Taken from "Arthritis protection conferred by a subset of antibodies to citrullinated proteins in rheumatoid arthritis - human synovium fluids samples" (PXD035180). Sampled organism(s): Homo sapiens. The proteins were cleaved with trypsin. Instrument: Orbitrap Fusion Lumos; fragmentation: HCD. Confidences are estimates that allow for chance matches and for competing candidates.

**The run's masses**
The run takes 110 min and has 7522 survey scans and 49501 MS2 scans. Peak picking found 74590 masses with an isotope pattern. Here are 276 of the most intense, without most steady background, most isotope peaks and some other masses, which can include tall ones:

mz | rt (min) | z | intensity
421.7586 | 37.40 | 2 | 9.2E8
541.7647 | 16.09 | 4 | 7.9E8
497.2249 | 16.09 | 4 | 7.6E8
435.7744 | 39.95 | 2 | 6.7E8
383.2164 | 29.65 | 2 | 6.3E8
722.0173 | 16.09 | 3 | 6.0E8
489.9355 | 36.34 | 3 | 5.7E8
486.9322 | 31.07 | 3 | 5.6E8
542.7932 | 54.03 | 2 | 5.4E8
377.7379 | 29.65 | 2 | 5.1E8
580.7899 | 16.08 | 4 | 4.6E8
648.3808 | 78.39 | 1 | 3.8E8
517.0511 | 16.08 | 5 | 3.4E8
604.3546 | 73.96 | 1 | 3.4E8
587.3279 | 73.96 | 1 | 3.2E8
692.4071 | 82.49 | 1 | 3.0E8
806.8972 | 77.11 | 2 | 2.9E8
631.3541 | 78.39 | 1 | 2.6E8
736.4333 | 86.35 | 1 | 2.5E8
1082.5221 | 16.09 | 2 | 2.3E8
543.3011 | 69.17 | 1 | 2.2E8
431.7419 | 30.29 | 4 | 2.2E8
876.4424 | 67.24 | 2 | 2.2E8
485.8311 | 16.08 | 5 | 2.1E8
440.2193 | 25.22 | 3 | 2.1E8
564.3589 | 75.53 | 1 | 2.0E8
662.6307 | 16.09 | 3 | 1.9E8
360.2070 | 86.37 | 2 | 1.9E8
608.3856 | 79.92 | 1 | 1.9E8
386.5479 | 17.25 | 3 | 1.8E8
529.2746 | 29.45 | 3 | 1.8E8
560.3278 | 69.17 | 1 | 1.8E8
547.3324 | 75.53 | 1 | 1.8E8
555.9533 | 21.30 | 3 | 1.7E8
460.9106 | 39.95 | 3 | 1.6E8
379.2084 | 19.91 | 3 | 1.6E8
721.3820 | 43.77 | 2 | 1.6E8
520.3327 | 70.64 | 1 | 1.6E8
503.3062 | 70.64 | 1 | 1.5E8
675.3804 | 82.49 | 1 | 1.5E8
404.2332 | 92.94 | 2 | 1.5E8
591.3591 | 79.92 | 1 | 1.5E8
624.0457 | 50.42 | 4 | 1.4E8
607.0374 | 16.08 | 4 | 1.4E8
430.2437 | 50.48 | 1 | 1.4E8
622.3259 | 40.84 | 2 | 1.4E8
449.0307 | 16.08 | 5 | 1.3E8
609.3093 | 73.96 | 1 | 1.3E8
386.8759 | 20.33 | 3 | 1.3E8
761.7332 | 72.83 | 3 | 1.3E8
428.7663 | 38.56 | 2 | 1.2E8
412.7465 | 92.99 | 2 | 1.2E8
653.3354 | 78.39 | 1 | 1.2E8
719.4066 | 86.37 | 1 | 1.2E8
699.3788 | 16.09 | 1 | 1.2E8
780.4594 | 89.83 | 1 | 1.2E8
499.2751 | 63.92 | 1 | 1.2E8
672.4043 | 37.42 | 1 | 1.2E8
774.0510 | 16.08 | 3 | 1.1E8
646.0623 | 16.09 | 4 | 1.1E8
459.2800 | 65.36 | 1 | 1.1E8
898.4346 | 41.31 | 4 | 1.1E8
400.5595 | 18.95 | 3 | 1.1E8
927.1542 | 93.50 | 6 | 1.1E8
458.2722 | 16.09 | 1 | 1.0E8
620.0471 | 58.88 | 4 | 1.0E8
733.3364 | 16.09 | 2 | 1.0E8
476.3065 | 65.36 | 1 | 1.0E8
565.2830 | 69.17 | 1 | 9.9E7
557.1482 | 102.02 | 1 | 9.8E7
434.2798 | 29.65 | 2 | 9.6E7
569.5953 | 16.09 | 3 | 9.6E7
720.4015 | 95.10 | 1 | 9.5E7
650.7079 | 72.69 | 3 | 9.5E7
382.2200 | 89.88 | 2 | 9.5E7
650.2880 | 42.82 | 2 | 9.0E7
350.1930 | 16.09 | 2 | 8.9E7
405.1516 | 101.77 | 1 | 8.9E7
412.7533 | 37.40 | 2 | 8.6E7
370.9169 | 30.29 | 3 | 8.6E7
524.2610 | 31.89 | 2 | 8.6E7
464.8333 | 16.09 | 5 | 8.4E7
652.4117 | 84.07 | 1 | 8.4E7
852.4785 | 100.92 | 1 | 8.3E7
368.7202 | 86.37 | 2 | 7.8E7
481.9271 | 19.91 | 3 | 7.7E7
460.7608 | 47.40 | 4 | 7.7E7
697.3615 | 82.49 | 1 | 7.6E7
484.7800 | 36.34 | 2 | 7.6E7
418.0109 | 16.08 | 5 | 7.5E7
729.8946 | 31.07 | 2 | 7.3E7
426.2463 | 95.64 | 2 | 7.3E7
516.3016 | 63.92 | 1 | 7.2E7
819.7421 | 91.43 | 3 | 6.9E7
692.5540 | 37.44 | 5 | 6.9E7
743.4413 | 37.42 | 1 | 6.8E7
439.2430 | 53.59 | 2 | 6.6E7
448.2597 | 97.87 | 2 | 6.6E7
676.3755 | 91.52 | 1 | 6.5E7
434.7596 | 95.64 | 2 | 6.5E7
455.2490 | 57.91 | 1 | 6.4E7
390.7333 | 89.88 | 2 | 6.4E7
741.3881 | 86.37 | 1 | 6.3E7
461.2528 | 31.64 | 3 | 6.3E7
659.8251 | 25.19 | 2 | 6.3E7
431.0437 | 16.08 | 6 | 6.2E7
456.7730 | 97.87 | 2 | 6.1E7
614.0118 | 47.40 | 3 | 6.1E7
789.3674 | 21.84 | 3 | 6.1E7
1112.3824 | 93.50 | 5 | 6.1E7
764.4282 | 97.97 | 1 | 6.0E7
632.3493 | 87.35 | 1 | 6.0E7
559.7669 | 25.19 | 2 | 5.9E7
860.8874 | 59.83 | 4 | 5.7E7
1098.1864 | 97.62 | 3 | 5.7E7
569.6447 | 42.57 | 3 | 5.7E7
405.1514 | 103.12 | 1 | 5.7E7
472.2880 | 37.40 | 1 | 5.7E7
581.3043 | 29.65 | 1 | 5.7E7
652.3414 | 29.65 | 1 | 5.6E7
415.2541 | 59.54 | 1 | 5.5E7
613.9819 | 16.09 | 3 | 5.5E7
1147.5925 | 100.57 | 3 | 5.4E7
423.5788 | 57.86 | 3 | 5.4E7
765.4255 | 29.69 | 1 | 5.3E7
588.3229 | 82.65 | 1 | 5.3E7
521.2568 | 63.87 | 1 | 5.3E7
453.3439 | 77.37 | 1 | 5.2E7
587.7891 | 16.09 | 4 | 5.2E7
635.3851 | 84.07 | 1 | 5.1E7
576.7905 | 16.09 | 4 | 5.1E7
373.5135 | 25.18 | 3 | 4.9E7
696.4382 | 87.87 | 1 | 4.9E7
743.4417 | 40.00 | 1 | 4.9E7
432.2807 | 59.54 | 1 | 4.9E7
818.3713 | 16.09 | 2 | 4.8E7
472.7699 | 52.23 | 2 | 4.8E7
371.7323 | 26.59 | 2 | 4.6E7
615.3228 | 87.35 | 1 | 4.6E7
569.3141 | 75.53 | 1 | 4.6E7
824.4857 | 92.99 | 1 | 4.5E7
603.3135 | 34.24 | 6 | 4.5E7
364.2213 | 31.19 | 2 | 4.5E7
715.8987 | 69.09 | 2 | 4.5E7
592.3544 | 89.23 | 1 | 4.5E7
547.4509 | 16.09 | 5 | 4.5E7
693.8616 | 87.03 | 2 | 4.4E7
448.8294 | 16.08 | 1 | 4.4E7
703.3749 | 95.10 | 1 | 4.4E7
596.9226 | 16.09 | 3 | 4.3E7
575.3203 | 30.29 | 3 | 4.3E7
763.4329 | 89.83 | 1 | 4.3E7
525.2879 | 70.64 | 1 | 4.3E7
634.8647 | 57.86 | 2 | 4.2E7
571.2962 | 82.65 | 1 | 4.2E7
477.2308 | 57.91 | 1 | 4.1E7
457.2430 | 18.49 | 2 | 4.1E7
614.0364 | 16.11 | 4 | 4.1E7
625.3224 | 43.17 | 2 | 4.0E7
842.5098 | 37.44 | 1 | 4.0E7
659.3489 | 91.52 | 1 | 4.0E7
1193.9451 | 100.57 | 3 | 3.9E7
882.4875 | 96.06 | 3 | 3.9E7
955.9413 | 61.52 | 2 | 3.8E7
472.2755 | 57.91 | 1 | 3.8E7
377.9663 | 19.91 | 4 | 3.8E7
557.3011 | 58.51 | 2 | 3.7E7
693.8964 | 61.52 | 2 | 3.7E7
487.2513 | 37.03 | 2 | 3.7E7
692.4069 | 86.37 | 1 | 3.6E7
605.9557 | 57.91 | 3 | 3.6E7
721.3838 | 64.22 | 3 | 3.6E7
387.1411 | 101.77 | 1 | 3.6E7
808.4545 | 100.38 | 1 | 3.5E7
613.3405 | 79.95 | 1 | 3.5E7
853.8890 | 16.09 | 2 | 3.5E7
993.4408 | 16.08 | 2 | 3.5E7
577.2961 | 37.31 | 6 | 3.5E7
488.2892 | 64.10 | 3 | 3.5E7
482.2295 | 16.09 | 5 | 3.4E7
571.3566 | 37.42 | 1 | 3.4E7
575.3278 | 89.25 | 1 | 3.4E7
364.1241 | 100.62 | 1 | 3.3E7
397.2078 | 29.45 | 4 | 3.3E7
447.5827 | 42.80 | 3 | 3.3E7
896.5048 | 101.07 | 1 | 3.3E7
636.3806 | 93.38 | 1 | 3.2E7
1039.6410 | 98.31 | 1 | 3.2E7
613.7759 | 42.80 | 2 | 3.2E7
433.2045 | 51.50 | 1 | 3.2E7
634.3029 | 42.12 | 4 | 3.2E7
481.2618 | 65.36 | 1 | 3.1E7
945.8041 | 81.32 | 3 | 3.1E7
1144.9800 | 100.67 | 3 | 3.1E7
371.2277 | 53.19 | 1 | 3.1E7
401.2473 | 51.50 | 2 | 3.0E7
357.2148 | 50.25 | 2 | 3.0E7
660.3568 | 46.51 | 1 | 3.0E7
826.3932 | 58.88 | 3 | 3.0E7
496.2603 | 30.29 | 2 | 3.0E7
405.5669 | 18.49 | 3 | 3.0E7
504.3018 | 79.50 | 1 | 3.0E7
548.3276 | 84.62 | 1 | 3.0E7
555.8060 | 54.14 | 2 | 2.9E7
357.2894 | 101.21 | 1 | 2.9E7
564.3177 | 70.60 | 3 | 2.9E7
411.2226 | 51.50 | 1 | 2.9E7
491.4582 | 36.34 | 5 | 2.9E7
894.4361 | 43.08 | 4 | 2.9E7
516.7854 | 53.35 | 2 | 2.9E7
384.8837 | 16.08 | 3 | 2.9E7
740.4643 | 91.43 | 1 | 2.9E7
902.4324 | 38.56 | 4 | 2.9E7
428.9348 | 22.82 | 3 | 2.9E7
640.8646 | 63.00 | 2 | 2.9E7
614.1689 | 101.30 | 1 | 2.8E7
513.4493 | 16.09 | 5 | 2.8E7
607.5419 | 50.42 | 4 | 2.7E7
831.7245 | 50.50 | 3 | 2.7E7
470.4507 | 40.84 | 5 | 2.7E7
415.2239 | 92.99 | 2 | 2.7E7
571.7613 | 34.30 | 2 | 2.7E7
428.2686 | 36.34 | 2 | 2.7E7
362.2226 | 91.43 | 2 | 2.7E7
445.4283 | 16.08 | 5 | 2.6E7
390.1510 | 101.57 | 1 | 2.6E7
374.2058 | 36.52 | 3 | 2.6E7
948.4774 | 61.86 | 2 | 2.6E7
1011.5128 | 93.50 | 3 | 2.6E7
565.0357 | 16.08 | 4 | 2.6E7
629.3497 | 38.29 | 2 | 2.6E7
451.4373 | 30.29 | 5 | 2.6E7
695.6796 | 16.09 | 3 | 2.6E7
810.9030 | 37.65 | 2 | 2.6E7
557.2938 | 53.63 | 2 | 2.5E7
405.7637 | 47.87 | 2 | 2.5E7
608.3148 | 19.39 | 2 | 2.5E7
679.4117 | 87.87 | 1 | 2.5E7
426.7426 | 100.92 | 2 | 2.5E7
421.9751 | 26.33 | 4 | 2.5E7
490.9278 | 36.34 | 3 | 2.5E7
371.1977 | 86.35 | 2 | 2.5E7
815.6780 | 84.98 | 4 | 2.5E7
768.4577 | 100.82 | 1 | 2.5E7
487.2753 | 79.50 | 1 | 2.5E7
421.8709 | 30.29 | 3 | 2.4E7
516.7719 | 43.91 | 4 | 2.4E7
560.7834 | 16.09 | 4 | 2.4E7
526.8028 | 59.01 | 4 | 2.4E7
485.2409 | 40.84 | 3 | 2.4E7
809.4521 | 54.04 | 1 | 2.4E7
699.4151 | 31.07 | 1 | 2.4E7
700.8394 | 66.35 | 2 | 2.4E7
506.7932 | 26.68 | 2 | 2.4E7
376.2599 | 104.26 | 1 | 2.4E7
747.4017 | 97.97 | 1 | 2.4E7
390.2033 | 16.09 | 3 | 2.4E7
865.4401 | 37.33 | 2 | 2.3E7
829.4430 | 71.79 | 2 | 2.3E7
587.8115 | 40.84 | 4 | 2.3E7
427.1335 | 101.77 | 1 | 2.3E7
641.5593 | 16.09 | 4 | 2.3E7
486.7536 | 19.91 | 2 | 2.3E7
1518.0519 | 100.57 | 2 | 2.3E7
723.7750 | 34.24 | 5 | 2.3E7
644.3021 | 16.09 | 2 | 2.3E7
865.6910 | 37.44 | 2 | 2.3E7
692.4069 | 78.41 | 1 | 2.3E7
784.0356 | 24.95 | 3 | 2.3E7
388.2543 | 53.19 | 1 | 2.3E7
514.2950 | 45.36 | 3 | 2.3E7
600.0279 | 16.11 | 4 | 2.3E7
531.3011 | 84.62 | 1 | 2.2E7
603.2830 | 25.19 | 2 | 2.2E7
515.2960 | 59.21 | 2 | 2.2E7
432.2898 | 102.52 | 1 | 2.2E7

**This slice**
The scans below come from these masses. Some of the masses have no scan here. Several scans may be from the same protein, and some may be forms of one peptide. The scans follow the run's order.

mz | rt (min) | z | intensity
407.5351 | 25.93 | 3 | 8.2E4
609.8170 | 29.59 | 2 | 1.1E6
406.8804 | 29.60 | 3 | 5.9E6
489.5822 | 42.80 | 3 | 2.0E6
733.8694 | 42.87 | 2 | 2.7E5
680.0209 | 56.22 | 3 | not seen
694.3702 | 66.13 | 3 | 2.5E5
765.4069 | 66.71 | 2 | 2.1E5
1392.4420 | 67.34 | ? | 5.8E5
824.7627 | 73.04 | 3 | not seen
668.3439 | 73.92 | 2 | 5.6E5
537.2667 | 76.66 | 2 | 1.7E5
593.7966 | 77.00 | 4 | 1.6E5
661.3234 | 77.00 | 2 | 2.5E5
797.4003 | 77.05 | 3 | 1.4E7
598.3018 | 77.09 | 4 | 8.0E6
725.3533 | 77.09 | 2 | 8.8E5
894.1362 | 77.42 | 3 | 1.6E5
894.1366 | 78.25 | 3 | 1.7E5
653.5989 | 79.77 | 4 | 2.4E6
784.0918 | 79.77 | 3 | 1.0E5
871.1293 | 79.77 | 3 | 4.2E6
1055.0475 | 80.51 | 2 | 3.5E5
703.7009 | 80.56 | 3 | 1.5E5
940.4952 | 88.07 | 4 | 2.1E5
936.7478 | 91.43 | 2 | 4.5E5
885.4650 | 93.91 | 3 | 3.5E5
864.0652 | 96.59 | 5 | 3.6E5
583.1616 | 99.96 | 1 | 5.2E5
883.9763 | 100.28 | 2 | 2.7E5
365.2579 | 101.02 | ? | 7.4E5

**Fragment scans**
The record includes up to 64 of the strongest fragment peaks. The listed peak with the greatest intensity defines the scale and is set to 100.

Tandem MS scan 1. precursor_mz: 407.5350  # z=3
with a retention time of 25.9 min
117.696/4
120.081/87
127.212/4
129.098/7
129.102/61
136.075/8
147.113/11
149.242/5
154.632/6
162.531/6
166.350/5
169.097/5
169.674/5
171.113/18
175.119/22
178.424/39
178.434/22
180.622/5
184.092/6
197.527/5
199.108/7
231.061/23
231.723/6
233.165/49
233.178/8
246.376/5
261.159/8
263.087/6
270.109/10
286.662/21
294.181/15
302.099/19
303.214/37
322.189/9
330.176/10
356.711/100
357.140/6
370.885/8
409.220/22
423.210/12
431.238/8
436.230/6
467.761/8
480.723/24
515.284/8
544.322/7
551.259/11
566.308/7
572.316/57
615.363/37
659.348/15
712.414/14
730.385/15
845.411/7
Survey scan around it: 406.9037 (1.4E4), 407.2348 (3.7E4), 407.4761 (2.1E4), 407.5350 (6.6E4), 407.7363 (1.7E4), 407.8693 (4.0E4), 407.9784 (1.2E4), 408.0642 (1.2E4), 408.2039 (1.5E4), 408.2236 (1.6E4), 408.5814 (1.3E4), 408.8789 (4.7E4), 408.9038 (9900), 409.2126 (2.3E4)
Best hit: FLDDASPGDKR (prob. 99%)
Source protein: Apolipoprotein B-100 (APOB, P04114)
Fragment matches: imm. F at 120.081; y1 at 175.119; a2 at 233.165; b2 at 261.159; int PGD at 270.109; y5^2+ at 286.662; int DDA at 302.099; y2 at 303.214; y6^2+ at 330.176; int SPGD at 357.140; y8^2+ at 423.210; y9^2+ at 480.723; y5 at 572.316; y6 at 659.348; y7 at 730.385; y8 at 845.411

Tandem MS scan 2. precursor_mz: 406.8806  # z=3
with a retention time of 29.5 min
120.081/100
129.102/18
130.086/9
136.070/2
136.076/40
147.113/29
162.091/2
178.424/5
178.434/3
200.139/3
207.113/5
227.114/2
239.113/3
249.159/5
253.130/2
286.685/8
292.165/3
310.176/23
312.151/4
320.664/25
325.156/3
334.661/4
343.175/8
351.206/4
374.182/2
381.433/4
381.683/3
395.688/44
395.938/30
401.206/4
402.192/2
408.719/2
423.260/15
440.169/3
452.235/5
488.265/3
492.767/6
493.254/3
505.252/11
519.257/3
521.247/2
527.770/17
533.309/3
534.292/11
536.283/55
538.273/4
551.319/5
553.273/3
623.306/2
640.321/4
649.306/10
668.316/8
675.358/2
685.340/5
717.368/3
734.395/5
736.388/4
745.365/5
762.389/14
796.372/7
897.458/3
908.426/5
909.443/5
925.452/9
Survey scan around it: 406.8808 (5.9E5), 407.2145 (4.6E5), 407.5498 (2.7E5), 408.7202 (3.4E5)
Best hit: FSRNYQLYK (prob. 99%)
Source protein: Apolipoprotein B-100 (APOB, P04114)
Fragment matches: imm. F at 120.081; y1-H2O at 129.102; y1-NH3 at 130.086; imm. Y at 136.076; y1 at 147.113; a2 at 207.113; b4^2+ at 253.130; y2-H2O at 292.165; y2 at 310.176; b5^2+ at 334.661; b3-NH3 at 374.182; prec-NH3^3+ at 401.206; y3 at 423.260; y7^2+ at 492.767; b4 at 505.252; int NYQL at 519.257; int SRNY at 521.247; y8-NH3^2+ at 527.770; y4-H2O at 533.309; y4-NH3 at 534.292; y8^2+ at 536.283; y4 at 551.319; a5 at 640.321; b5 at 668.316; b6 at 796.372

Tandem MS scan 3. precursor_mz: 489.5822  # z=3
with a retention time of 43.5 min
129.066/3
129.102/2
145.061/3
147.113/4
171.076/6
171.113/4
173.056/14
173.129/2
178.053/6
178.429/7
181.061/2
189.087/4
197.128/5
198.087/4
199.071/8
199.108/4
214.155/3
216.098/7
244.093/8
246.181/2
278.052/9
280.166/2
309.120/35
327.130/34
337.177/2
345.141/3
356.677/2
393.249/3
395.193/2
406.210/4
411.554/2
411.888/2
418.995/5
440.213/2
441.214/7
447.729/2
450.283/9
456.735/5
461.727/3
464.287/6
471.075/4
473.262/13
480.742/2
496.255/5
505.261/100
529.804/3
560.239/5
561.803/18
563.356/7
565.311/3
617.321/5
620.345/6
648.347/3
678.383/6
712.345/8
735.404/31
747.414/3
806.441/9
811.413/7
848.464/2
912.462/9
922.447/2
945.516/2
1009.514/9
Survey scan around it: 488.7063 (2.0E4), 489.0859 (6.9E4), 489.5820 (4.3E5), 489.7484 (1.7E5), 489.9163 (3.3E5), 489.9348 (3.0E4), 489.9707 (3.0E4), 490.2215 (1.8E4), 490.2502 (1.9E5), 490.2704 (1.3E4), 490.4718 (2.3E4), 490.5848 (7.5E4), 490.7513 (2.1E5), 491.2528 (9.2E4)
Best hit: ESQLPTVM(ox)DFRK (prob. 99%)
Source protein: Apolipoprotein B-100 (APOB, P04114)
Fragment matches: y1-H2O at 129.102; y1 at 147.113; int PT-CO at 171.113; a2 at 189.087; int SQ-H2O at 198.087; b2-H2O at 199.071; int PT at 199.108; int SQ at 216.098; b3-H2O at 327.130; b3 at 345.141; y5^2+ at 356.677; y6^2+ at 406.210; b4-H2O at 440.213; y7-H2O^2+ at 447.729; y3 at 450.283; y7^2+ at 456.735; y8-CH4SO^2+ at 473.262; y8-H2O^2+ at 496.255; y8^2+ at 505.261; y9-CH4SO^2+ at 529.804; int PTVM(ox)D at 560.239; y9^2+ at 561.803; y4 at 565.311; y10-NH3^2+ at 617.321; y5-CH4SO at 648.347; y5 at 712.345; y6-CH4SO at 747.414; y6 at 811.413; y7-CH4SO at 848.464; y7 at 912.462; y8-CH4SO at 945.516; y8 at 1009.514
Likely interfering peptide: DGAGDVAFVK, charge 2, m/z 489.75; its peaks: b2 at 173.056; b3 at 244.093; y2 at 246.181; y3 at 393.249; y4 at 464.287; y5 at 563.356; y6 at 678.383; y7 at 735.404; y8 at 806.441

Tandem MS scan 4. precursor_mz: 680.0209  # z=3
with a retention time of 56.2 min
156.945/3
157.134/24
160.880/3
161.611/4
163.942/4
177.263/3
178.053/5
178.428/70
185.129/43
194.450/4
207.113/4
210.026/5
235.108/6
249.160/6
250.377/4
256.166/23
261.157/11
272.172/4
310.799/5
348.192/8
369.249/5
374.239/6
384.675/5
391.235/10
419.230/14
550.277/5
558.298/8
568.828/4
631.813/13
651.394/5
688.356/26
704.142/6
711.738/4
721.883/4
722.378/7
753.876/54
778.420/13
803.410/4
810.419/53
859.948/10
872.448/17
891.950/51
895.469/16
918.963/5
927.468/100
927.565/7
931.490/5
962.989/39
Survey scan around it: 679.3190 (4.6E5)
Best hit: LAAYLMLM(ox)RSPSQADINK (prob. 90%) / LAAYLM(ox)LMRSPSQADINK (prob. 10%)
Source protein: Apolipoprotein B-100 (APOB, P04114)
Fragment matches under the best match: a2 at 157.134; b2 at 185.129; int AY-CO at 207.113; int AY at 235.108; b3 at 256.166; y2 at 261.157; int AYL at 348.192; y3 at 374.239; a4 at 391.235; b4 at 419.230; y10^2+ at 558.298; y11^2+ at 631.813; y13^2+ at 753.876; y14-CH4SO^2+ at 778.420; y14^2+ at 810.419; y15-CH4SO^2+ at 859.948; y8 at 872.448; y15^2+ at 891.950; y16-CH4SO^2+ at 895.469; y16-NH3^2+ at 918.963; y16^2+ at 927.468; y17^2+ at 962.989

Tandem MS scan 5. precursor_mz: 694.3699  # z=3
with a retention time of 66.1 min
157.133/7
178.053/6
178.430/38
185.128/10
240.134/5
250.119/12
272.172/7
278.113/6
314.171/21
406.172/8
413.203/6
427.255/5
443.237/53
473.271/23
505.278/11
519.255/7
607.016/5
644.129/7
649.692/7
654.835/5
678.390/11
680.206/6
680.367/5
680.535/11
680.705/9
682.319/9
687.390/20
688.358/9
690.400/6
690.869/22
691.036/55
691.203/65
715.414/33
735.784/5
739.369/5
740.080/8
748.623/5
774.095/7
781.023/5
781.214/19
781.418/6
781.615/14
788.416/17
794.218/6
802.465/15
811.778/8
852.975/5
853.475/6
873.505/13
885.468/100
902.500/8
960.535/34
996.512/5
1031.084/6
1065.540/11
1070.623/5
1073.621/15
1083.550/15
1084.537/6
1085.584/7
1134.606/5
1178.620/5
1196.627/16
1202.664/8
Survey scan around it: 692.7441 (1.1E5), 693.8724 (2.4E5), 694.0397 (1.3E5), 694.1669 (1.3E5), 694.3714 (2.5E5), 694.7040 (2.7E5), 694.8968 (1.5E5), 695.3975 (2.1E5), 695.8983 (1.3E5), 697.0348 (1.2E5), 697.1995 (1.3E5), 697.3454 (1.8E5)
Best hit: NYQLYKSVSLPSLDPASAK (prob. 99%)
Source protein: Apolipoprotein B-100 (APOB, P04114)
Fragment matches: a2 at 250.119; b2 at 278.113; b3 at 406.172; int PSLD at 413.203; y9^2+ at 443.237; y5 at 473.271; b4 at 519.255; b5 at 682.319; y8 at 788.416; y9 at 885.468; y17^2+ at 902.500; b8 at 996.512; b9-H2O at 1065.540; b9 at 1083.550; y11 at 1085.584; b10-H2O at 1178.620; b10 at 1196.627

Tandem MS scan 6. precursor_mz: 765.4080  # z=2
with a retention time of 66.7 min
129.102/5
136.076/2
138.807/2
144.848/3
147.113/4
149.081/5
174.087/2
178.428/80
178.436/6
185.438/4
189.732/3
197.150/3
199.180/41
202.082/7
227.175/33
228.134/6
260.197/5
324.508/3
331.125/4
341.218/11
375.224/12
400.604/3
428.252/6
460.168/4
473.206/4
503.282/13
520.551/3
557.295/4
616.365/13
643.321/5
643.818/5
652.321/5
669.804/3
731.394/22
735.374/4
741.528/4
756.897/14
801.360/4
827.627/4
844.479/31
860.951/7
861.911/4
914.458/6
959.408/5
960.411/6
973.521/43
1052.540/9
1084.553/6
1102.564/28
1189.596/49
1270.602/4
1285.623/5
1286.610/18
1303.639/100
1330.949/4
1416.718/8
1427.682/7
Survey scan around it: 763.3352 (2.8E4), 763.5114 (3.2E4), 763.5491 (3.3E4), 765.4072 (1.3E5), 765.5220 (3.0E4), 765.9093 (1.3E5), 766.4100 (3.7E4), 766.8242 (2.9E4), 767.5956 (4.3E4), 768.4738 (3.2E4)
Best hit: ILNSEELDIQDLK (prob. 99%)
Source protein: Apolipoprotein B-100 (APOB, P04114)
Fragment matches: y1-H2O at 129.102; y1 at 147.113; int NS-CO at 174.087; a2 at 199.180; int NS at 202.082; b2 at 227.175; int LN at 228.134; y2 at 260.197; int NSE at 331.125; b3 at 341.218; y3 at 375.224; b4 at 428.252; int NSEE at 460.168; y4 at 503.282; b5 at 557.295; y5 at 616.365; y11-H2O^2+ at 643.321; y11-H2O^2+ isotope at 643.818; y11^2+ at 652.321; y6 at 731.394; prec-NH3^2+ at 756.897; y7 at 844.479; y8 at 973.521; y9-H2O at 1084.553; y9 at 1102.564; y10 at 1189.596; y11-H2O at 1285.623; y11-NH3 at 1286.610; y11 at 1303.639; y12 at 1416.718

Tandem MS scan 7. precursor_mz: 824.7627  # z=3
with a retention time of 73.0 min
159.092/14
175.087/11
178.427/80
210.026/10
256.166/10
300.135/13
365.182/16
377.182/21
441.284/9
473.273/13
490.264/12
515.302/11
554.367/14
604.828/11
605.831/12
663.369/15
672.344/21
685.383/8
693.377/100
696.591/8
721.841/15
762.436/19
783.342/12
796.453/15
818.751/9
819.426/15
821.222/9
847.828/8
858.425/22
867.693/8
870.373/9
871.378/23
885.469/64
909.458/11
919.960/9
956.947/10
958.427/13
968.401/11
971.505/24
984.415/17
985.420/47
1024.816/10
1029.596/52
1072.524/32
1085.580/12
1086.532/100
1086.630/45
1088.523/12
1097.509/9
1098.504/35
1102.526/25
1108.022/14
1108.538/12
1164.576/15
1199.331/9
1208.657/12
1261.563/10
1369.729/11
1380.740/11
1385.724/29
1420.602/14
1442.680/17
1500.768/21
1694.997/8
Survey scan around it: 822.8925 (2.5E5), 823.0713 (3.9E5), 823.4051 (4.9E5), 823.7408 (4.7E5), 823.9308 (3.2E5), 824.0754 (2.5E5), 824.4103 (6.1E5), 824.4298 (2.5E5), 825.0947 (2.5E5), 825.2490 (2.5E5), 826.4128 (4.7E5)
Best hit: FSRNYQLYKSVSLPSLDPASAK isolated at M+1 (prob. 55%) / anything else (prob. 45%)
Source protein: Apolipoprotein B-100 (APOB, P04114), if the peptide is right
Fragment matches: y5 at 473.273; y9 at 885.469; b7 at 909.458; b8 at 1072.524; y11 at 1085.580

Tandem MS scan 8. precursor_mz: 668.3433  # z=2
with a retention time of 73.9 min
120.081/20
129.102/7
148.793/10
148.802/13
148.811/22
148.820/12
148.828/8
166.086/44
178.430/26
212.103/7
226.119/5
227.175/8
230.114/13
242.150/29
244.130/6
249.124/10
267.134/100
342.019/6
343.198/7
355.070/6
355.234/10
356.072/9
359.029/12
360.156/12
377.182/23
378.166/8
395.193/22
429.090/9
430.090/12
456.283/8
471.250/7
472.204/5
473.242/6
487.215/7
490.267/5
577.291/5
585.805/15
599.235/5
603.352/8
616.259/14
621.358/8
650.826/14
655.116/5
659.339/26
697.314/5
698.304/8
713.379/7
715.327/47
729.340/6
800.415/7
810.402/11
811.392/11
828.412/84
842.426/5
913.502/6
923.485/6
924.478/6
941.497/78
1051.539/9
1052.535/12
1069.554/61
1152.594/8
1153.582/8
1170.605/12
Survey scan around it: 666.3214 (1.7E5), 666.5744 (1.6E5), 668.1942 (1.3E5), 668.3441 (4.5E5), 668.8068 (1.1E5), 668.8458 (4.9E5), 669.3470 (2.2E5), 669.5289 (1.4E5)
Best hit: DKDQEVLLQTF (prob. 98%)
Source protein: Apolipoprotein B-100 (APOB, P04114)
Fragment matches: imm. F at 120.081; y1 at 166.086; int QT-H2O at 212.103; b2-H2O at 226.119; int LL at 227.175; int QT at 230.114; int LQ at 242.150; b2 at 244.130; y2-H2O at 249.124; y2 at 267.134; int LQT at 343.198; int LLQ at 355.234; y3-H2O at 377.182; y3-NH3 at 378.166; y3 at 395.193; int LLQT at 456.283; b8^2+ at 471.250; int DQEV at 472.204; b4 at 487.215; y4-H2O at 490.267; b10-NH3^2+ at 577.291; b10^2+ at 585.805; b5-NH3 at 599.235; y5-H2O at 603.352; b5 at 616.259; y5 at 621.358; prec-H2O^2+ at 659.339; b6-H2O at 697.314; b6-NH3 at 698.304; b6 at 715.327; a7 at 800.415; b7-H2O at 810.402; b7-NH3 at 811.392; b7 at 828.412; a8 at 913.502; b8-H2O at 923.485; b8 at 941.497; b9-H2O at 1051.539; b9-NH3 at 1052.535; b9 at 1069.554; b10-H2O at 1152.594; b10-NH3 at 1153.582; b10 at 1170.605

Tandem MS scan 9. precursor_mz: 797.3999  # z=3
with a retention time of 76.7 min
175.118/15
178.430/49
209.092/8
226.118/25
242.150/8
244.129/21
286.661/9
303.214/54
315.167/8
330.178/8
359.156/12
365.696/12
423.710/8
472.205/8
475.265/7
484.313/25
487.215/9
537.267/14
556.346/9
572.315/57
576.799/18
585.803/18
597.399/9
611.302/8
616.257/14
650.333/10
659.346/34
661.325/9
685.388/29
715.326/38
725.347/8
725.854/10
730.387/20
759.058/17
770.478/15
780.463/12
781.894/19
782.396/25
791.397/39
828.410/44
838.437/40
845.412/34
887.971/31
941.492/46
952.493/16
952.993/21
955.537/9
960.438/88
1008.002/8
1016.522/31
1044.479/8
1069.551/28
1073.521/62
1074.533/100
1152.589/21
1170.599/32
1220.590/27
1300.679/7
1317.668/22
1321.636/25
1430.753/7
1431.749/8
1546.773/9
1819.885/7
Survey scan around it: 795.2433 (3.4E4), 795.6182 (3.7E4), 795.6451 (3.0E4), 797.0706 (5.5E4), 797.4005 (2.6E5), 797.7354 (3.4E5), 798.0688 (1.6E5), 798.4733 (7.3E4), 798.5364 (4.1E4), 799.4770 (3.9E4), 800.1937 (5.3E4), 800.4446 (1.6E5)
Compared with scan 8, this peptide measures about 1054.51 Da heavier. Shared peaks include that scan's b4, b5, b6, b7, b8, b9, b10 and b10^2+. Shifted by that mass: that scan's y1 to 1220.590 (y11 here), y2 to 1321.636 (y12 here).
Best hit: DKDQEVLLQTFLDDASPGDKR (prob. 99%)
Source protein: Apolipoprotein B-100 (APOB, P04114)
Fragment matches: y1 at 175.118; b2-H2O at 226.118; int LQ at 242.150; b2 at 244.129; y5^2+ at 286.661; y2 at 303.214; y6^2+ at 330.178; b3 at 359.156; y7^2+ at 365.696; y9-NH3^2+ at 472.205; y4 at 475.265; b4 at 487.215; y10^2+ at 537.267; y5 at 572.315; b10-H2O^2+ at 576.799; b10^2+ at 585.803; b5 at 616.257; b11-H2O^2+ at 650.333; y6 at 659.346; y12^2+ at 661.325; b6 at 715.326; y13^2+ at 725.347; y13^2+ isotope at 725.854; y7 at 730.387; y20^3+ at 759.058; y14^2+ at 781.894; y14^2+ isotope at 782.396; prec-H2O^3+ at 791.397; b7 at 828.410; y15^2+ at 838.437; y8 at 845.412; y16^2+ at 887.971; b8 at 941.492; y17^2+ at 952.493; y17^2+ isotope at 952.993; y9 at 960.438; y18-NH3^2+ at 1008.002; y18^2+ at 1016.522; b9 at 1069.551; y10 at 1073.521; b10-H2O at 1152.589; b10 at 1170.599; y11 at 1220.590; b11 at 1317.668; y12 at 1321.636; b12 at 1430.753; b12 isotope at 1431.749

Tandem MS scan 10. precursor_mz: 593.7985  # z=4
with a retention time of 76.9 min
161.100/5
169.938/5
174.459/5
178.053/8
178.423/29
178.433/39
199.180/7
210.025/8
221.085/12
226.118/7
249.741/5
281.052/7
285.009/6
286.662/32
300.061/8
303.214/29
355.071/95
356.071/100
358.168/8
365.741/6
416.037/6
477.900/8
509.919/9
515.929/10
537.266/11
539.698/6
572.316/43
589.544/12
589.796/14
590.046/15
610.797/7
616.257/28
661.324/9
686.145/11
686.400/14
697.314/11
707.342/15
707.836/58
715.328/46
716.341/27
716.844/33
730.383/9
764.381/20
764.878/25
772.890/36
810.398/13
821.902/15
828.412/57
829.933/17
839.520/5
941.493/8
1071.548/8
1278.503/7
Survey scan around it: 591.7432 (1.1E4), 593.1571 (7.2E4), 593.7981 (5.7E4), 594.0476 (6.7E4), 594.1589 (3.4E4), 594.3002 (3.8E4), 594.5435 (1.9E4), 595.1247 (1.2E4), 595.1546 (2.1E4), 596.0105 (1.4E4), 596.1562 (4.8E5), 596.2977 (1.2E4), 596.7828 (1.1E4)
Compared with scan 9, the neutral mass is about 18.01 Da lighter. Shared peaks include scan 9's b6, b7, b8, y2, y5, y5^2+, y7 and y10^2+. Moved by the same mass, divided by the ion's charge: that scan's y13^2+ to 716.341, y14^2+ to 772.890.
Best hit: DKDQEVLLQT(-h2o)FLDDASPGDKR (prob. 70%) / anything else (prob. 30%)
Source protein: Apolipoprotein B-100 (APOB, P04114), if the peptide is right
Fragment matches: b2-H2O at 226.118; y5^2+ at 286.662; y2 at 303.214; b6^2+ at 358.168; y13^3+ at 477.900; y10^2+ at 537.266; y5 at 572.316; prec-NH3^4+ at 589.544; prec-NH3^4+ isotope at 589.796; prec-NH3^4+ 2nd isotope at 590.046; y11^2+ at 610.797; b5 at 616.257; b6-H2O at 697.314; y13-H2O^2+ at 707.342; y13-NH3^2+ at 707.836; b6 at 715.328; y13^2+ at 716.341; y13^2+ isotope at 716.844; y7 at 730.383; b13^2+ at 764.381; b13^2+ isotope at 764.878; y14^2+ at 772.890; b7-H2O at 810.398; b14^2+ at 821.902; b7 at 828.412; b8 at 941.493

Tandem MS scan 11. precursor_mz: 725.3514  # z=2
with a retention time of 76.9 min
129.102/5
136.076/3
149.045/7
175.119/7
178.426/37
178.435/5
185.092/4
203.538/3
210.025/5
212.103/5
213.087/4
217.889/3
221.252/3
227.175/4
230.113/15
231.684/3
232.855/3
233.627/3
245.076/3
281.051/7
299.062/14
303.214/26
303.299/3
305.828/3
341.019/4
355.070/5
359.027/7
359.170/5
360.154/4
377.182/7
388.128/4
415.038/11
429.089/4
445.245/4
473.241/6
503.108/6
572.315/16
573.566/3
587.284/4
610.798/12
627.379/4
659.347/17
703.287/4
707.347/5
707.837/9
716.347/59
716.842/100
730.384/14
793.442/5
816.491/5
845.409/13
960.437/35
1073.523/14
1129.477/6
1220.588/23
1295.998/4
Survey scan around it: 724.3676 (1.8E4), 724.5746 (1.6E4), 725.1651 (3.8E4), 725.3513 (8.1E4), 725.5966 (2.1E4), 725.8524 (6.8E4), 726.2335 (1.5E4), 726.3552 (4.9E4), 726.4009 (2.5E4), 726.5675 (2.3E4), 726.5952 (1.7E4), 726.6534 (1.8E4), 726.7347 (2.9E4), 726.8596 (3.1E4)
Against scan 1, the neutral mass is about 229.11 Da heavier. Shared peaks include that scan's y1, y2, y5, y6, y7 and y8.
Best hit: QTFLDDASPGDKR (prob. 99%)
Source protein: Apolipoprotein B-100 (APOB, P04114)
Fragment matches: y1 at 175.119; int SP at 185.092; b2-H2O at 212.103; b2-NH3 at 213.087; b2 at 230.113; y2 at 303.214; b3-H2O at 359.170; b3-NH3 at 360.154; b3 at 377.182; b4-NH3 at 473.241; y5 at 572.315; b5-H2O at 587.284; y11^2+ at 610.798; y6 at 659.347; b6-NH3 at 703.287; prec-H2O^2+ at 716.347; prec-NH3^2+ at 716.842; y7 at 730.384; y8 at 845.409; y9 at 960.437; y10 at 1073.523; b11-H2O at 1129.477; y11 at 1220.588

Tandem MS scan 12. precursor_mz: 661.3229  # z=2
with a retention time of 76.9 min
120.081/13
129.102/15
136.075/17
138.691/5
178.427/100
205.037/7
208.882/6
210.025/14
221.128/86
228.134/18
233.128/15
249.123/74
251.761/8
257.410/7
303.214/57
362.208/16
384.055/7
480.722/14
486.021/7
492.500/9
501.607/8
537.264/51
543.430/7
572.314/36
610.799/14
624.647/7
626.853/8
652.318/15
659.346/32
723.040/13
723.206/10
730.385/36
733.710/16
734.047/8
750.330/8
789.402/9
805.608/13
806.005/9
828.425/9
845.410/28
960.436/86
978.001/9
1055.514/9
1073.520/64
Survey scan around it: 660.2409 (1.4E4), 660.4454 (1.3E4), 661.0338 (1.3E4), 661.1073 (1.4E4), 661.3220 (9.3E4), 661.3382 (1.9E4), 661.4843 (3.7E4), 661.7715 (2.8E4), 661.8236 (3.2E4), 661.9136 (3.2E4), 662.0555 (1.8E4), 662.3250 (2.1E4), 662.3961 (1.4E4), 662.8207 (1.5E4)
Compared with scan 1, this peptide measures about 101.05 Da heavier. Shared peaks include that scan's y2, y5, y6, y7, y8 and y9^2+. Moved by the same mass: scan 1's b2 to 362.208 (b3 here).
Best hit: TFLDDASPGDKR (prob. 99%)
Source protein: Apolipoprotein B-100 (APOB, P04114)
Fragment matches: imm. F at 120.081; a2 at 221.128; b2 at 249.123; y2 at 303.214; b3 at 362.208; y9^2+ at 480.722; y10^2+ at 537.264; y5 at 572.314; y11^2+ at 610.799; prec-H2O^2+ at 652.318; y6 at 659.346; y7 at 730.385; b7 at 750.330; y8 at 845.410; y9 at 960.436; y10-H2O at 1055.514; y10 at 1073.520

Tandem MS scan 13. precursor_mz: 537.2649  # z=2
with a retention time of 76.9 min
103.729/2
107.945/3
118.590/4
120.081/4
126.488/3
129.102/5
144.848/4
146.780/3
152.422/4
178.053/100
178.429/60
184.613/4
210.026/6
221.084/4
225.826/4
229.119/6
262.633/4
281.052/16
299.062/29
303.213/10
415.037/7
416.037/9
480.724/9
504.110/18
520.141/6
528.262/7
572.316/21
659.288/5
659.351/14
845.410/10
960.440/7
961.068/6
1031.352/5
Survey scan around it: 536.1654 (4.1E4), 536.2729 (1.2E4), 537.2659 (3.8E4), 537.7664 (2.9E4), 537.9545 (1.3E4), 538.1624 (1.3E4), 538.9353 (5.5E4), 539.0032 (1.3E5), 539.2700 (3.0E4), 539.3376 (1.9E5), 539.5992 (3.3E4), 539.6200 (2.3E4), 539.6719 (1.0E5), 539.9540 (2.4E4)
Against scan 1, this peptide measures about 147.07 Da lighter. Recurring here: scan 1's y2, y5, y6, y8 and y9^2+.
Best hit: LDDASPGDKR (prob. 99%)
Source protein: Apolipoprotein B-100 (APOB, P04114)
Fragment matches: b2 at 229.119; y2 at 303.213; y9^2+ at 480.724; prec-H2O^2+ at 528.262; y5 at 572.316; y6 at 659.351; y8 at 845.410; y9 at 960.440

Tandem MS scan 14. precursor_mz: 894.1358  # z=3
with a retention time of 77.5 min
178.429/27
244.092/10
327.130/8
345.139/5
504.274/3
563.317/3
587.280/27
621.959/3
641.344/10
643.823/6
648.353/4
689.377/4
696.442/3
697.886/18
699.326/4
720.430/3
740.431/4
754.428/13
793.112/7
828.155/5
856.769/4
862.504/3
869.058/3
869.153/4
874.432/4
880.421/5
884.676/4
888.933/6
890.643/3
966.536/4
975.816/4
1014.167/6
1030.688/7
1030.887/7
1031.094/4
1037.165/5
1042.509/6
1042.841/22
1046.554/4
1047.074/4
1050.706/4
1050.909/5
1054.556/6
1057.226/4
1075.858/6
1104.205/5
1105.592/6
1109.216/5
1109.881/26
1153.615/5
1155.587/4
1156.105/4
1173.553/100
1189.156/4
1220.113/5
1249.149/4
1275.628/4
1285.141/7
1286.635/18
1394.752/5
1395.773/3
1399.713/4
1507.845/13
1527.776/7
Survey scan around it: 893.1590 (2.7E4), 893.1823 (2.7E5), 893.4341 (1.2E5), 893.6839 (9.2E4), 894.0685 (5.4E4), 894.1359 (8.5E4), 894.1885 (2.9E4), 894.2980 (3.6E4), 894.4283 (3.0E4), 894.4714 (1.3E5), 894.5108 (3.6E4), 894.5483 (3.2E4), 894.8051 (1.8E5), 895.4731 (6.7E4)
Best hit: SPSQADINKIVQILPW(ox)EQNEQVK (prob. 35%) / anything else (prob. 65%)
Source protein: Apolipoprotein B-100 (APOB, P04114), if the peptide is right
Fragment matches: int NE at 244.092; y9^2+ at 587.280; b12^2+ at 641.344; y10^2+ at 643.823; b13-NH3^2+ at 689.377; b13^2+ at 697.886; b7 at 699.326; b14^2+ at 754.428; y7 at 874.432; b10 at 1054.556; y18^2+ at 1105.592; b11 at 1153.615; y9 at 1173.553; y10 at 1286.635; b13 at 1394.752; y11 at 1399.713; b14 at 1507.845; y12 at 1527.776

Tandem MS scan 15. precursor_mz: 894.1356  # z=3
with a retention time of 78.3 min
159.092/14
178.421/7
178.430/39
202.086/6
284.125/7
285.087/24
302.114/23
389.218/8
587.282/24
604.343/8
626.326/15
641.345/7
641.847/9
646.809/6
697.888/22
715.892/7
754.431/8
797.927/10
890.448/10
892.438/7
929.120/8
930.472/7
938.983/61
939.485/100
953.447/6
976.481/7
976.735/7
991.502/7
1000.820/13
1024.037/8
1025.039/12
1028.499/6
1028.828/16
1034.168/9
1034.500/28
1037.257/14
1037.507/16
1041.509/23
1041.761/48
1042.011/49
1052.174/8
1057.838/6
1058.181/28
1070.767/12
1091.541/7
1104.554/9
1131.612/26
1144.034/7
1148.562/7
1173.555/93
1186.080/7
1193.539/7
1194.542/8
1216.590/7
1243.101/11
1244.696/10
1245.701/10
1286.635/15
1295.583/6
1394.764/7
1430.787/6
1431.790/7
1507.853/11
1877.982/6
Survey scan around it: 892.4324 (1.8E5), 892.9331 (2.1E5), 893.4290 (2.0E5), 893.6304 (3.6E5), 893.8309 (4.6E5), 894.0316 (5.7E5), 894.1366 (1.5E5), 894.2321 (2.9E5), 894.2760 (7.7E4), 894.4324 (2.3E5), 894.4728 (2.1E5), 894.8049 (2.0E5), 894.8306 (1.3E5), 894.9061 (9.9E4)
Best hit: no peptide assigned

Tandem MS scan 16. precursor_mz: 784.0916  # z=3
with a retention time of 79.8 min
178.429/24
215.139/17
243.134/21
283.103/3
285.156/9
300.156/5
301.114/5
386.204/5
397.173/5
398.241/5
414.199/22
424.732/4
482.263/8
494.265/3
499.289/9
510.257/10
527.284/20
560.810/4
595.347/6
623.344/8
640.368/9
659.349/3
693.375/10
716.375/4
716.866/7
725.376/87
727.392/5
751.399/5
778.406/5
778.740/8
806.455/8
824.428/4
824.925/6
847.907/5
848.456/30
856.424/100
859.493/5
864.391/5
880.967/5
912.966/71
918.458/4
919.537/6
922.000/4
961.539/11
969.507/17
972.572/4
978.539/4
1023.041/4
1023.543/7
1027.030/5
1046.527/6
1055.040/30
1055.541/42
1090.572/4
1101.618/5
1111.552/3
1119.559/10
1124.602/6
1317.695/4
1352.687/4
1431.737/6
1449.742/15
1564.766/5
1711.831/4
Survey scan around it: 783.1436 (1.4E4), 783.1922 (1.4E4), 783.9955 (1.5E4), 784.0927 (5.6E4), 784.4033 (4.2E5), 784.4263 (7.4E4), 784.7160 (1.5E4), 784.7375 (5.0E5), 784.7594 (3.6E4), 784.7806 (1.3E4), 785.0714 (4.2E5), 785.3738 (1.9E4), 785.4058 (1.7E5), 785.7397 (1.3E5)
Best hit: VASHIANILNSEELDIQDLKK (prob. 90%)
Source protein: Apolipoprotein B-100 (APOB, P04114)
Fragment matches: b11^2+ at 560.810; y11^2+ at 659.349; b7 at 693.375; y12^2+ at 716.375; y19^3+ at 727.392; b8 at 806.455; y7 at 859.493; b9 at 919.537; y16^2+ at 922.000; y8 at 972.572; y17^2+ at 978.539; y19^2+ at 1090.572; y9 at 1101.618; y11 at 1317.695; y12 at 1431.737

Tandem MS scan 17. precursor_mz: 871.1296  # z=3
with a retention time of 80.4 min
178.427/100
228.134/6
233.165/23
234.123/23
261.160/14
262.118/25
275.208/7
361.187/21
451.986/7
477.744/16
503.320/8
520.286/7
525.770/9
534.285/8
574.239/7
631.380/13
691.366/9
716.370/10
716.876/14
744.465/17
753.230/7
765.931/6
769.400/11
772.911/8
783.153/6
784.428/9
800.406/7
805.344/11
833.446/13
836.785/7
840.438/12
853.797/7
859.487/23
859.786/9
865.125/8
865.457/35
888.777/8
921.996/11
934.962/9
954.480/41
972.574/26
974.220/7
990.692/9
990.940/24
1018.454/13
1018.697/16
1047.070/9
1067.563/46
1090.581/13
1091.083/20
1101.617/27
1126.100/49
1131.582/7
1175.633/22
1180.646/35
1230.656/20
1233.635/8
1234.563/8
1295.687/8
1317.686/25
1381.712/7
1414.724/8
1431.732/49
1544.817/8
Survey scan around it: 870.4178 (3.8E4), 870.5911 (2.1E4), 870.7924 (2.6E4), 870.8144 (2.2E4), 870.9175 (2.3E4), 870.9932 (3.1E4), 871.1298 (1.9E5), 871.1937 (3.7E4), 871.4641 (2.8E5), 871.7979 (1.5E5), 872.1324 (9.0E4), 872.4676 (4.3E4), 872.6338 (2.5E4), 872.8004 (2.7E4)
Relative to scan 16, this peptide measures about 261.11 Da heavier. The two peak together, so the shorter may have broken off the longer in the ion source. Shared peaks include that scan's y7, y8, y9, y11, y12, y12^2+, y16^2+ and y19^2+. Shifted by that mass, divided by the ion's charge: scan 16's b7 to 954.480 (b9 here), b8 to 1067.563 (b10 here), b9 to 1180.646 (b11 here), b11^2+ to 691.366 (b13^2+ here).
Best hit: NFVASHIANILNSEELDIQDLKK (prob. 99%)
Source protein: Apolipoprotein B-100 (APOB, P04114)
Fragment matches: int NI at 228.134; a2 at 234.123; b2 at 262.118; y2 at 275.208; b3 at 361.187; b9^2+ at 477.744; y4 at 503.320; b10-NH3^2+ at 525.770; b10^2+ at 534.285; y5 at 631.380; b13^2+ at 691.366; y12^2+ at 716.370; y12^2+ isotope at 716.876; y6 at 744.465; b7 at 769.400; y13^2+ at 772.911; b8 at 840.438; y7 at 859.487; prec-H2O^3+ at 865.125; prec-NH3^3+ at 865.457; y16^2+ at 921.996; b9 at 954.480; y8 at 972.574; y18^2+ at 1047.070; b10 at 1067.563; y19^2+ at 1090.581; y19^2+ isotope at 1091.083; y9 at 1101.617; y20^2+ at 1126.100; y21^2+ at 1175.633; b11 at 1180.646; y10 at 1230.656; y11 at 1317.686; b13 at 1381.712; y12 at 1431.732; y13 at 1544.817

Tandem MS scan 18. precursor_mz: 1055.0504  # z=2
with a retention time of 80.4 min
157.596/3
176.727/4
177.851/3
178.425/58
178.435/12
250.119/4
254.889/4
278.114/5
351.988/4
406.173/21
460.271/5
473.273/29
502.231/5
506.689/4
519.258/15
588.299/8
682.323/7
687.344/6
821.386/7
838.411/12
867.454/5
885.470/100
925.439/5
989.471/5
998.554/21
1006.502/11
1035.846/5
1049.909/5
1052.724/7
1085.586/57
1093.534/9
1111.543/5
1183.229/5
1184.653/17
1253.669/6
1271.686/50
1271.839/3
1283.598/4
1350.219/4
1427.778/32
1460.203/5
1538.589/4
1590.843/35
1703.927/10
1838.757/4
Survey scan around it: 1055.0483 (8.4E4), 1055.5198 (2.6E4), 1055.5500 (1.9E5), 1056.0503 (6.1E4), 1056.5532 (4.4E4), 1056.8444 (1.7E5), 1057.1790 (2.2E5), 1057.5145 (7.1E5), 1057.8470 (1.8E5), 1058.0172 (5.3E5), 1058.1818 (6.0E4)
Relative to scan 5, the neutral mass is about 28.00 Da heavier. Recurring here: scan 5's b2, b3, b4, b5, y5, y9 and y11. Moved by the same mass: that scan's b9 to 1111.543.
Best hit: NYQLYK(fo)SVSLPSLDPASAK (prob. 90%)
Source protein: Apolipoprotein B-100 (APOB, P04114)
Fragment matches: a2 at 250.119; b2 at 278.114; b3 at 406.173; y5 at 473.273; b4-NH3 at 502.231; b4 at 519.258; y6 at 588.299; b5 at 682.323; b6-NH3 at 821.386; b6 at 838.411; y9 at 885.470; b7 at 925.439; y10 at 998.554; b8-H2O at 1006.502; y11 at 1085.586; b9-H2O at 1093.534; b9 at 1111.543; y12 at 1184.653; y13-H2O at 1253.669; y13 at 1271.686; y14 at 1427.778; y15 at 1590.843; y16 at 1703.927

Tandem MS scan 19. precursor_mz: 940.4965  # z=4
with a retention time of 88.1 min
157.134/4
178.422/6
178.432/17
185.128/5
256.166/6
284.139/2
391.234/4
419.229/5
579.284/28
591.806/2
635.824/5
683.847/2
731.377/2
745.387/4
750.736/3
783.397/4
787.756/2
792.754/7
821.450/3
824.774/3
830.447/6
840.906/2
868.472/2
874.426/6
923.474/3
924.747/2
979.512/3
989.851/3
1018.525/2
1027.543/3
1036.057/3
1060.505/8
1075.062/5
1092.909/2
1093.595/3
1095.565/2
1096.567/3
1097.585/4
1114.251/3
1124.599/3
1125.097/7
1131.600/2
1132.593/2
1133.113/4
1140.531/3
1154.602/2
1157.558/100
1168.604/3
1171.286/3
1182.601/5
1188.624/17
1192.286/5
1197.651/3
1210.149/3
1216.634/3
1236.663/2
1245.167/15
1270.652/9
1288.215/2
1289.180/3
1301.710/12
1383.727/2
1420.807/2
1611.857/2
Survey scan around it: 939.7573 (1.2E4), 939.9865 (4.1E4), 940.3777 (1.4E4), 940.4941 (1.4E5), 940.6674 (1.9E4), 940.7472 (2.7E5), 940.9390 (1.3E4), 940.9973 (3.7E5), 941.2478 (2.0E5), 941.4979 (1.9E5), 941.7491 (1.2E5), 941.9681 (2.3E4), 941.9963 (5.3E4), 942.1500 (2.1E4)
Against scan 4, the neutral mass is about 1720.92 Da heavier. Recurring here: scan 4's b2, b3 and b4.
Best hit: LAAYLM(ox)LM(ox)RSPSQADINKIVQILPWEQNEQVK (prob. 99%)
Source protein: Apolipoprotein B-100 (APOB, P04114)
Fragment matches: a2 at 157.134; b2 at 185.128; b3 at 256.166; int PW at 284.139; a4 at 391.234; b4 at 419.229; y9^2+ at 579.284; b10^2+ at 591.806; y10^2+ at 635.824; b12^2+ at 683.847; y6 at 745.387; b14^2+ at 783.397; b21^3+ at 792.754; b22^3+ at 830.447; b15^2+ at 840.906; y7 at 874.426; y25^3+ at 989.851; b18^2+ at 1018.525; y26^3+ at 1027.543; y8 at 1060.505; b19^2+ at 1075.062; b9 at 1095.565; b9 isotope at 1096.567; y28^3+ at 1114.251; b20^2+ at 1124.599; b20^2+ isotope at 1125.097; y19^2+ at 1133.113; y9-NH3 at 1140.531; a10 at 1154.602; y9 at 1157.558; y29^3+ at 1168.604; b10 at 1182.601; b21^2+ at 1188.624; y30^3+ at 1192.286; b22-NH3^2+ at 1236.663; b22^2+ at 1245.167; y10 at 1270.652; y22^2+ at 1289.180; b23^2+ at 1301.710; y11 at 1383.727

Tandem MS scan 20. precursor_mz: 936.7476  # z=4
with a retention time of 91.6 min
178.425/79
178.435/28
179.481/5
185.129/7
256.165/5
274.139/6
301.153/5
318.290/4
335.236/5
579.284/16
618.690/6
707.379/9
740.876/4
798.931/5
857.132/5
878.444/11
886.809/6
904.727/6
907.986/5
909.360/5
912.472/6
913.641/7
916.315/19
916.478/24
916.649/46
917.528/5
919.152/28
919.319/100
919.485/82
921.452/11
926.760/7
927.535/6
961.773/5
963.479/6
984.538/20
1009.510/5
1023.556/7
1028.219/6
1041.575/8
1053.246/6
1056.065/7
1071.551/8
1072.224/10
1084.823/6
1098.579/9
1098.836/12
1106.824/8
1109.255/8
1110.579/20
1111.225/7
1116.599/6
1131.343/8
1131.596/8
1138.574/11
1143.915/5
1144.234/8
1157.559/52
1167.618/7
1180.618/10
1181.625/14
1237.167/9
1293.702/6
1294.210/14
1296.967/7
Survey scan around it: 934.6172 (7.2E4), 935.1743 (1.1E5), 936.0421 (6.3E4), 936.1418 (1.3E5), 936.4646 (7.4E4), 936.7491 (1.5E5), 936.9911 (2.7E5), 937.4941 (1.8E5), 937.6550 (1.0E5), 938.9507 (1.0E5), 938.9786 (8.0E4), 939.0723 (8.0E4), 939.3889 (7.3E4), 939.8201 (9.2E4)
Best hit: LAAYLM(ox)LMRSPSQADINKIVQILPWEQNEQVK isolated at M+1 (prob. 30%) / LAAYLMLM(ox)RSPSQADINKIVQILPWEQNEQVK isolated at M+1 (prob. 25%) / anything else (prob. 45%)
Source protein: Apolipoprotein B-100 (APOB, P04114), if the peptide is right
Fragment matches under the best match: b2 at 185.129; b3 at 256.165; y9^2+ at 579.284; y15-H2O^2+ at 917.528; b20^2+ at 1116.599; y9 at 1157.559; b21^2+ at 1180.618; b22^2+ at 1237.167; b23^2+ at 1293.702; b23^2+ isotope at 1294.210

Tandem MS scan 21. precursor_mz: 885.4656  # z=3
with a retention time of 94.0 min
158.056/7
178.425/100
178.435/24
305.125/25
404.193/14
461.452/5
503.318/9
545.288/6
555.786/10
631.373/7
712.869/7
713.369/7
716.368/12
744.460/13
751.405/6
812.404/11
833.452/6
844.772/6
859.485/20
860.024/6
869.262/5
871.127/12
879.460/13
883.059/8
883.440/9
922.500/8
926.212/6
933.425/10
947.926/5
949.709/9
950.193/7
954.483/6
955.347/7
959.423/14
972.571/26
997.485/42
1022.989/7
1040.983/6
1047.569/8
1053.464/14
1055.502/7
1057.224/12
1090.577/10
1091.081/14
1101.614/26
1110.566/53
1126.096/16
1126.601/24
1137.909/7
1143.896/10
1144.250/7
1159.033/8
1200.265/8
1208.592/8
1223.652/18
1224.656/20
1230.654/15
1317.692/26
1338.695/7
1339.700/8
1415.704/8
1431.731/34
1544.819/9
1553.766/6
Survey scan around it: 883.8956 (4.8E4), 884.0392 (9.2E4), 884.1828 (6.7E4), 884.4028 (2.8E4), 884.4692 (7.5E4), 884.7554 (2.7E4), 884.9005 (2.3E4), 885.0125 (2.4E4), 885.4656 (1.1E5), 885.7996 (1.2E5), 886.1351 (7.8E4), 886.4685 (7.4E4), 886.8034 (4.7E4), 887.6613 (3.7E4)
Relative to scan 17, this peptide measures about 43.01 Da heavier. Shared peaks include that scan's y9, y10, y11, y12, y12^2+, y13, y19^2+ and y20^2+. Shifted by that mass: scan 17's b2 to 305.125, b3 to 404.193, b7 to 812.404, b8 to 883.440, b9 to 997.485.
Best hit: (carb)-NFVASHIANILNSEELDIQDLKK (prob. 90%)
Source protein: Apolipoprotein B-100 (APOB, P04114)
Fragment matches: b1 at 158.056; b2 at 305.125; b3 at 404.193; y4 at 503.318; b10^2+ at 555.786; y5 at 631.373; b13^2+ at 712.869; b13^2+ isotope at 713.369; y12^2+ at 716.368; y6 at 744.460; b7 at 812.404; y7 at 859.485; prec-H2O^3+ at 879.460; b8 at 883.440; y8 at 972.571; b9 at 997.485; y19^2+ at 1090.577; y19^2+ isotope at 1091.081; y9 at 1101.614; b10 at 1110.566; y20^2+ at 1126.096; y20^2+ isotope at 1126.601; b11 at 1223.652; b11 isotope at 1224.656; y10 at 1230.654; y11 at 1317.692; y12 at 1431.731; y13 at 1544.819; b14 at 1553.766

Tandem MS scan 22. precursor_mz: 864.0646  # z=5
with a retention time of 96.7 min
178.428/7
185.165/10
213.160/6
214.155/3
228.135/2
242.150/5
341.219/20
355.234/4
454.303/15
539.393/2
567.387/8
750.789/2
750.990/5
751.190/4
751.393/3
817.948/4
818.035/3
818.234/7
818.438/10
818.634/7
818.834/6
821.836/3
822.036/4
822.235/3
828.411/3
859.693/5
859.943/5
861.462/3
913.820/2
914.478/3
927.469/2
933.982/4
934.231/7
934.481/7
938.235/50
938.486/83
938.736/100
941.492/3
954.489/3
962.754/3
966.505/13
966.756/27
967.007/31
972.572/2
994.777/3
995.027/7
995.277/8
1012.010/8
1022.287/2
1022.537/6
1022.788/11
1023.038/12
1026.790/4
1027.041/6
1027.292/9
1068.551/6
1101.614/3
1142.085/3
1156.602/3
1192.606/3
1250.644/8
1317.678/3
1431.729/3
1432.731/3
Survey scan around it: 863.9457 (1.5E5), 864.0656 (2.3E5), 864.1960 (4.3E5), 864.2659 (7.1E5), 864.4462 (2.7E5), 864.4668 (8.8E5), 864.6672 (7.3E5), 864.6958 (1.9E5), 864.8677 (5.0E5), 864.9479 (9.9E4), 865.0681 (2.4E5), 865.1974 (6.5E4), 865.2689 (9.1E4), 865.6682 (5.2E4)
Compared with scan 17, this peptide measures about 1704.92 Da heavier. Shared peaks include scan 17's y8, y9, y11 and y12.
Best hit: IVQILPWEQNEQVKNFVASHIANILNSEELDIQDLKK (prob. 90%)
Source protein: Apolipoprotein B-100 (APOB, P04114)
Fragment matches: a2 at 185.165; b2 at 213.160; b3 at 341.219; b4 at 454.303; a5 at 539.393; b5 at 567.387; y24^3+ at 913.820; y8 at 972.572; y9 at 1101.614; y32^3+ at 1250.644; y11 at 1317.678; y12 at 1431.729; y12 isotope at 1432.731

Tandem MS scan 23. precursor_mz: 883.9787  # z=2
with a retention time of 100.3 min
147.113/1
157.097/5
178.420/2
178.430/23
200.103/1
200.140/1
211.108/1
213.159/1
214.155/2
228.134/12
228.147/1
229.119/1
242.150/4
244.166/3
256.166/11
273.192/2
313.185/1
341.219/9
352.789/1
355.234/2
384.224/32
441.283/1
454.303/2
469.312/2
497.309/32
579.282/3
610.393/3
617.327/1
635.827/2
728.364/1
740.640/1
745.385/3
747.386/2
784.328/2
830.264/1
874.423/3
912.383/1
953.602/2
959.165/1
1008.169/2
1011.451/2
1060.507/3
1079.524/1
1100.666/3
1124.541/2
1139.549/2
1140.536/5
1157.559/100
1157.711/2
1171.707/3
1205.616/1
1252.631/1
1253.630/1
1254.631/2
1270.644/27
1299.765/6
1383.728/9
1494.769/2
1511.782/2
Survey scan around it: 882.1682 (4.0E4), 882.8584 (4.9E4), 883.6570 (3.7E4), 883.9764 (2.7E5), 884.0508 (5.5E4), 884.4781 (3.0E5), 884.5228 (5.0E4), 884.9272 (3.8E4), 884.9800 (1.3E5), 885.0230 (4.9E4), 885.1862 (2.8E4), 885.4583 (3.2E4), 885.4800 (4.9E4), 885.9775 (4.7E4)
Against scan 19, this peptide measures about 1992.01 Da lighter. Recurring here: that scan's y6, y7, y8, y9, y9^2+, y10, y10^2+ and y11.
Best hit: (carb)-IVQILPWEQNEQVK (prob. 85%) / anything else (prob. 15%)
Source protein: Apolipoprotein B-100 (APOB, P04114)
Fragment matches: y1 at 147.113; b1 at 157.097; int VQ-CO at 200.140; int QI-CO at 214.155; int VQ at 228.134; int QI at 242.150; b2 at 256.166; int VQI at 341.219; int QIL at 355.234; b3 at 384.224; int VQIL at 454.303; a4 at 469.312; b4 at 497.309; y9^2+ at 579.282; b5 at 610.393; y5 at 617.327; y10^2+ at 635.827; y6-NH3 at 728.364; y6 at 745.385; y12-H2O^2+ at 747.386; int PWEQNE at 784.328; y7 at 874.423; y8 at 1060.507; y9-H2O at 1139.549; y9-NH3 at 1140.536; y9 at 1157.559; y10-H2O at 1252.631; y10-H2O isotope at 1253.630; y10-H2O 2nd isotope at 1254.631; y10 at 1270.644; y11 at 1383.728; y12-NH3 at 1494.769; y12 at 1511.782

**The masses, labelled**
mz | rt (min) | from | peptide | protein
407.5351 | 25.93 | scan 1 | FLDDASPGDKR | APOB
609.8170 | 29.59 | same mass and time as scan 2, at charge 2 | FSRNYQLYK | APOB
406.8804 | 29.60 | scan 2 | FSRNYQLYK | APOB
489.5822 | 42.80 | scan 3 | ESQLPTVM(ox)DFRK | APOB
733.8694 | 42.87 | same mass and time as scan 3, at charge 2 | ESQLPTVM(ox)DFRK | APOB
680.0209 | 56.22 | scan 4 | LAAYLMLM(ox)RSPSQADINK (site uncertain) | APOB
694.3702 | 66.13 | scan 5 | NYQLYKSVSLPSLDPASAK | APOB
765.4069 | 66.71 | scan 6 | ILNSEELDIQDLK | APOB
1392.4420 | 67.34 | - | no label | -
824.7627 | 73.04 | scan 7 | FSRNYQLYKSVSLPSLDPASAK isolated at M+1 (uncertain) | APOB, if the peptide is right
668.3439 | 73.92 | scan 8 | DKDQEVLLQTF | APOB
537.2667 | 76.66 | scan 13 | LDDASPGDKR | APOB
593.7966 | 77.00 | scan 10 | DKDQEVLLQT(-h2o)FLDDASPGDKR (uncertain) | APOB, if the peptide is right
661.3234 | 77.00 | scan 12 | TFLDDASPGDKR | APOB
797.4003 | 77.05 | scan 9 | DKDQEVLLQTFLDDASPGDKR | APOB
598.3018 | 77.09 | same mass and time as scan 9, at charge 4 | DKDQEVLLQTFLDDASPGDKR | APOB
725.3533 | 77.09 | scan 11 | QTFLDDASPGDKR | APOB
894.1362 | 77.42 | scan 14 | SPSQADINKIVQILPW(ox)EQNEQVK (only a guess) | APOB, if the peptide is right
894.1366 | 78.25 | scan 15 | no label | -
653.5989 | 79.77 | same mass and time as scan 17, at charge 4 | NFVASHIANILNSEELDIQDLKK | APOB
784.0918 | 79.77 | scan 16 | VASHIANILNSEELDIQDLKK | APOB
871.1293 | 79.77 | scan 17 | NFVASHIANILNSEELDIQDLKK | APOB
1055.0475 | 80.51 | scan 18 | NYQLYK(fo)SVSLPSLDPASAK | APOB
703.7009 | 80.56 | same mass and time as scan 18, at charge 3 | NYQLYK(fo)SVSLPSLDPASAK | APOB
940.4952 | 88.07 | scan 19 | LAAYLM(ox)LM(ox)RSPSQADINKIVQILPWEQNEQVK | APOB
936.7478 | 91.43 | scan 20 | LAAYLM(ox)LMRSPSQADINKIVQILPWEQNEQVK isolated at M+1 (only a guess) | APOB, if the peptide is right
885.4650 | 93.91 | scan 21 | (carb)-NFVASHIANILNSEELDIQDLKK | APOB
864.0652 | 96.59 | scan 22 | IVQILPWEQNEQVKNFVASHIANILNSEELDIQDLKK | APOB
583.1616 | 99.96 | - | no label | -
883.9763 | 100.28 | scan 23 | (carb)-IVQILPWEQNEQVK | APOB
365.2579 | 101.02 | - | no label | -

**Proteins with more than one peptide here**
- Scans 1, 2, 3, 4, 5, 6, 8, 9, 11, 12, 13, 16, 17, 18, 19, 21, 22 and 23: 16 peptides of Apolipoprotein B-100 (APOB, P04114). These scans cover residues 538-613 and 621-654 of its 4563 residues. Scans 7, 10, 14 and 20 may belong here too.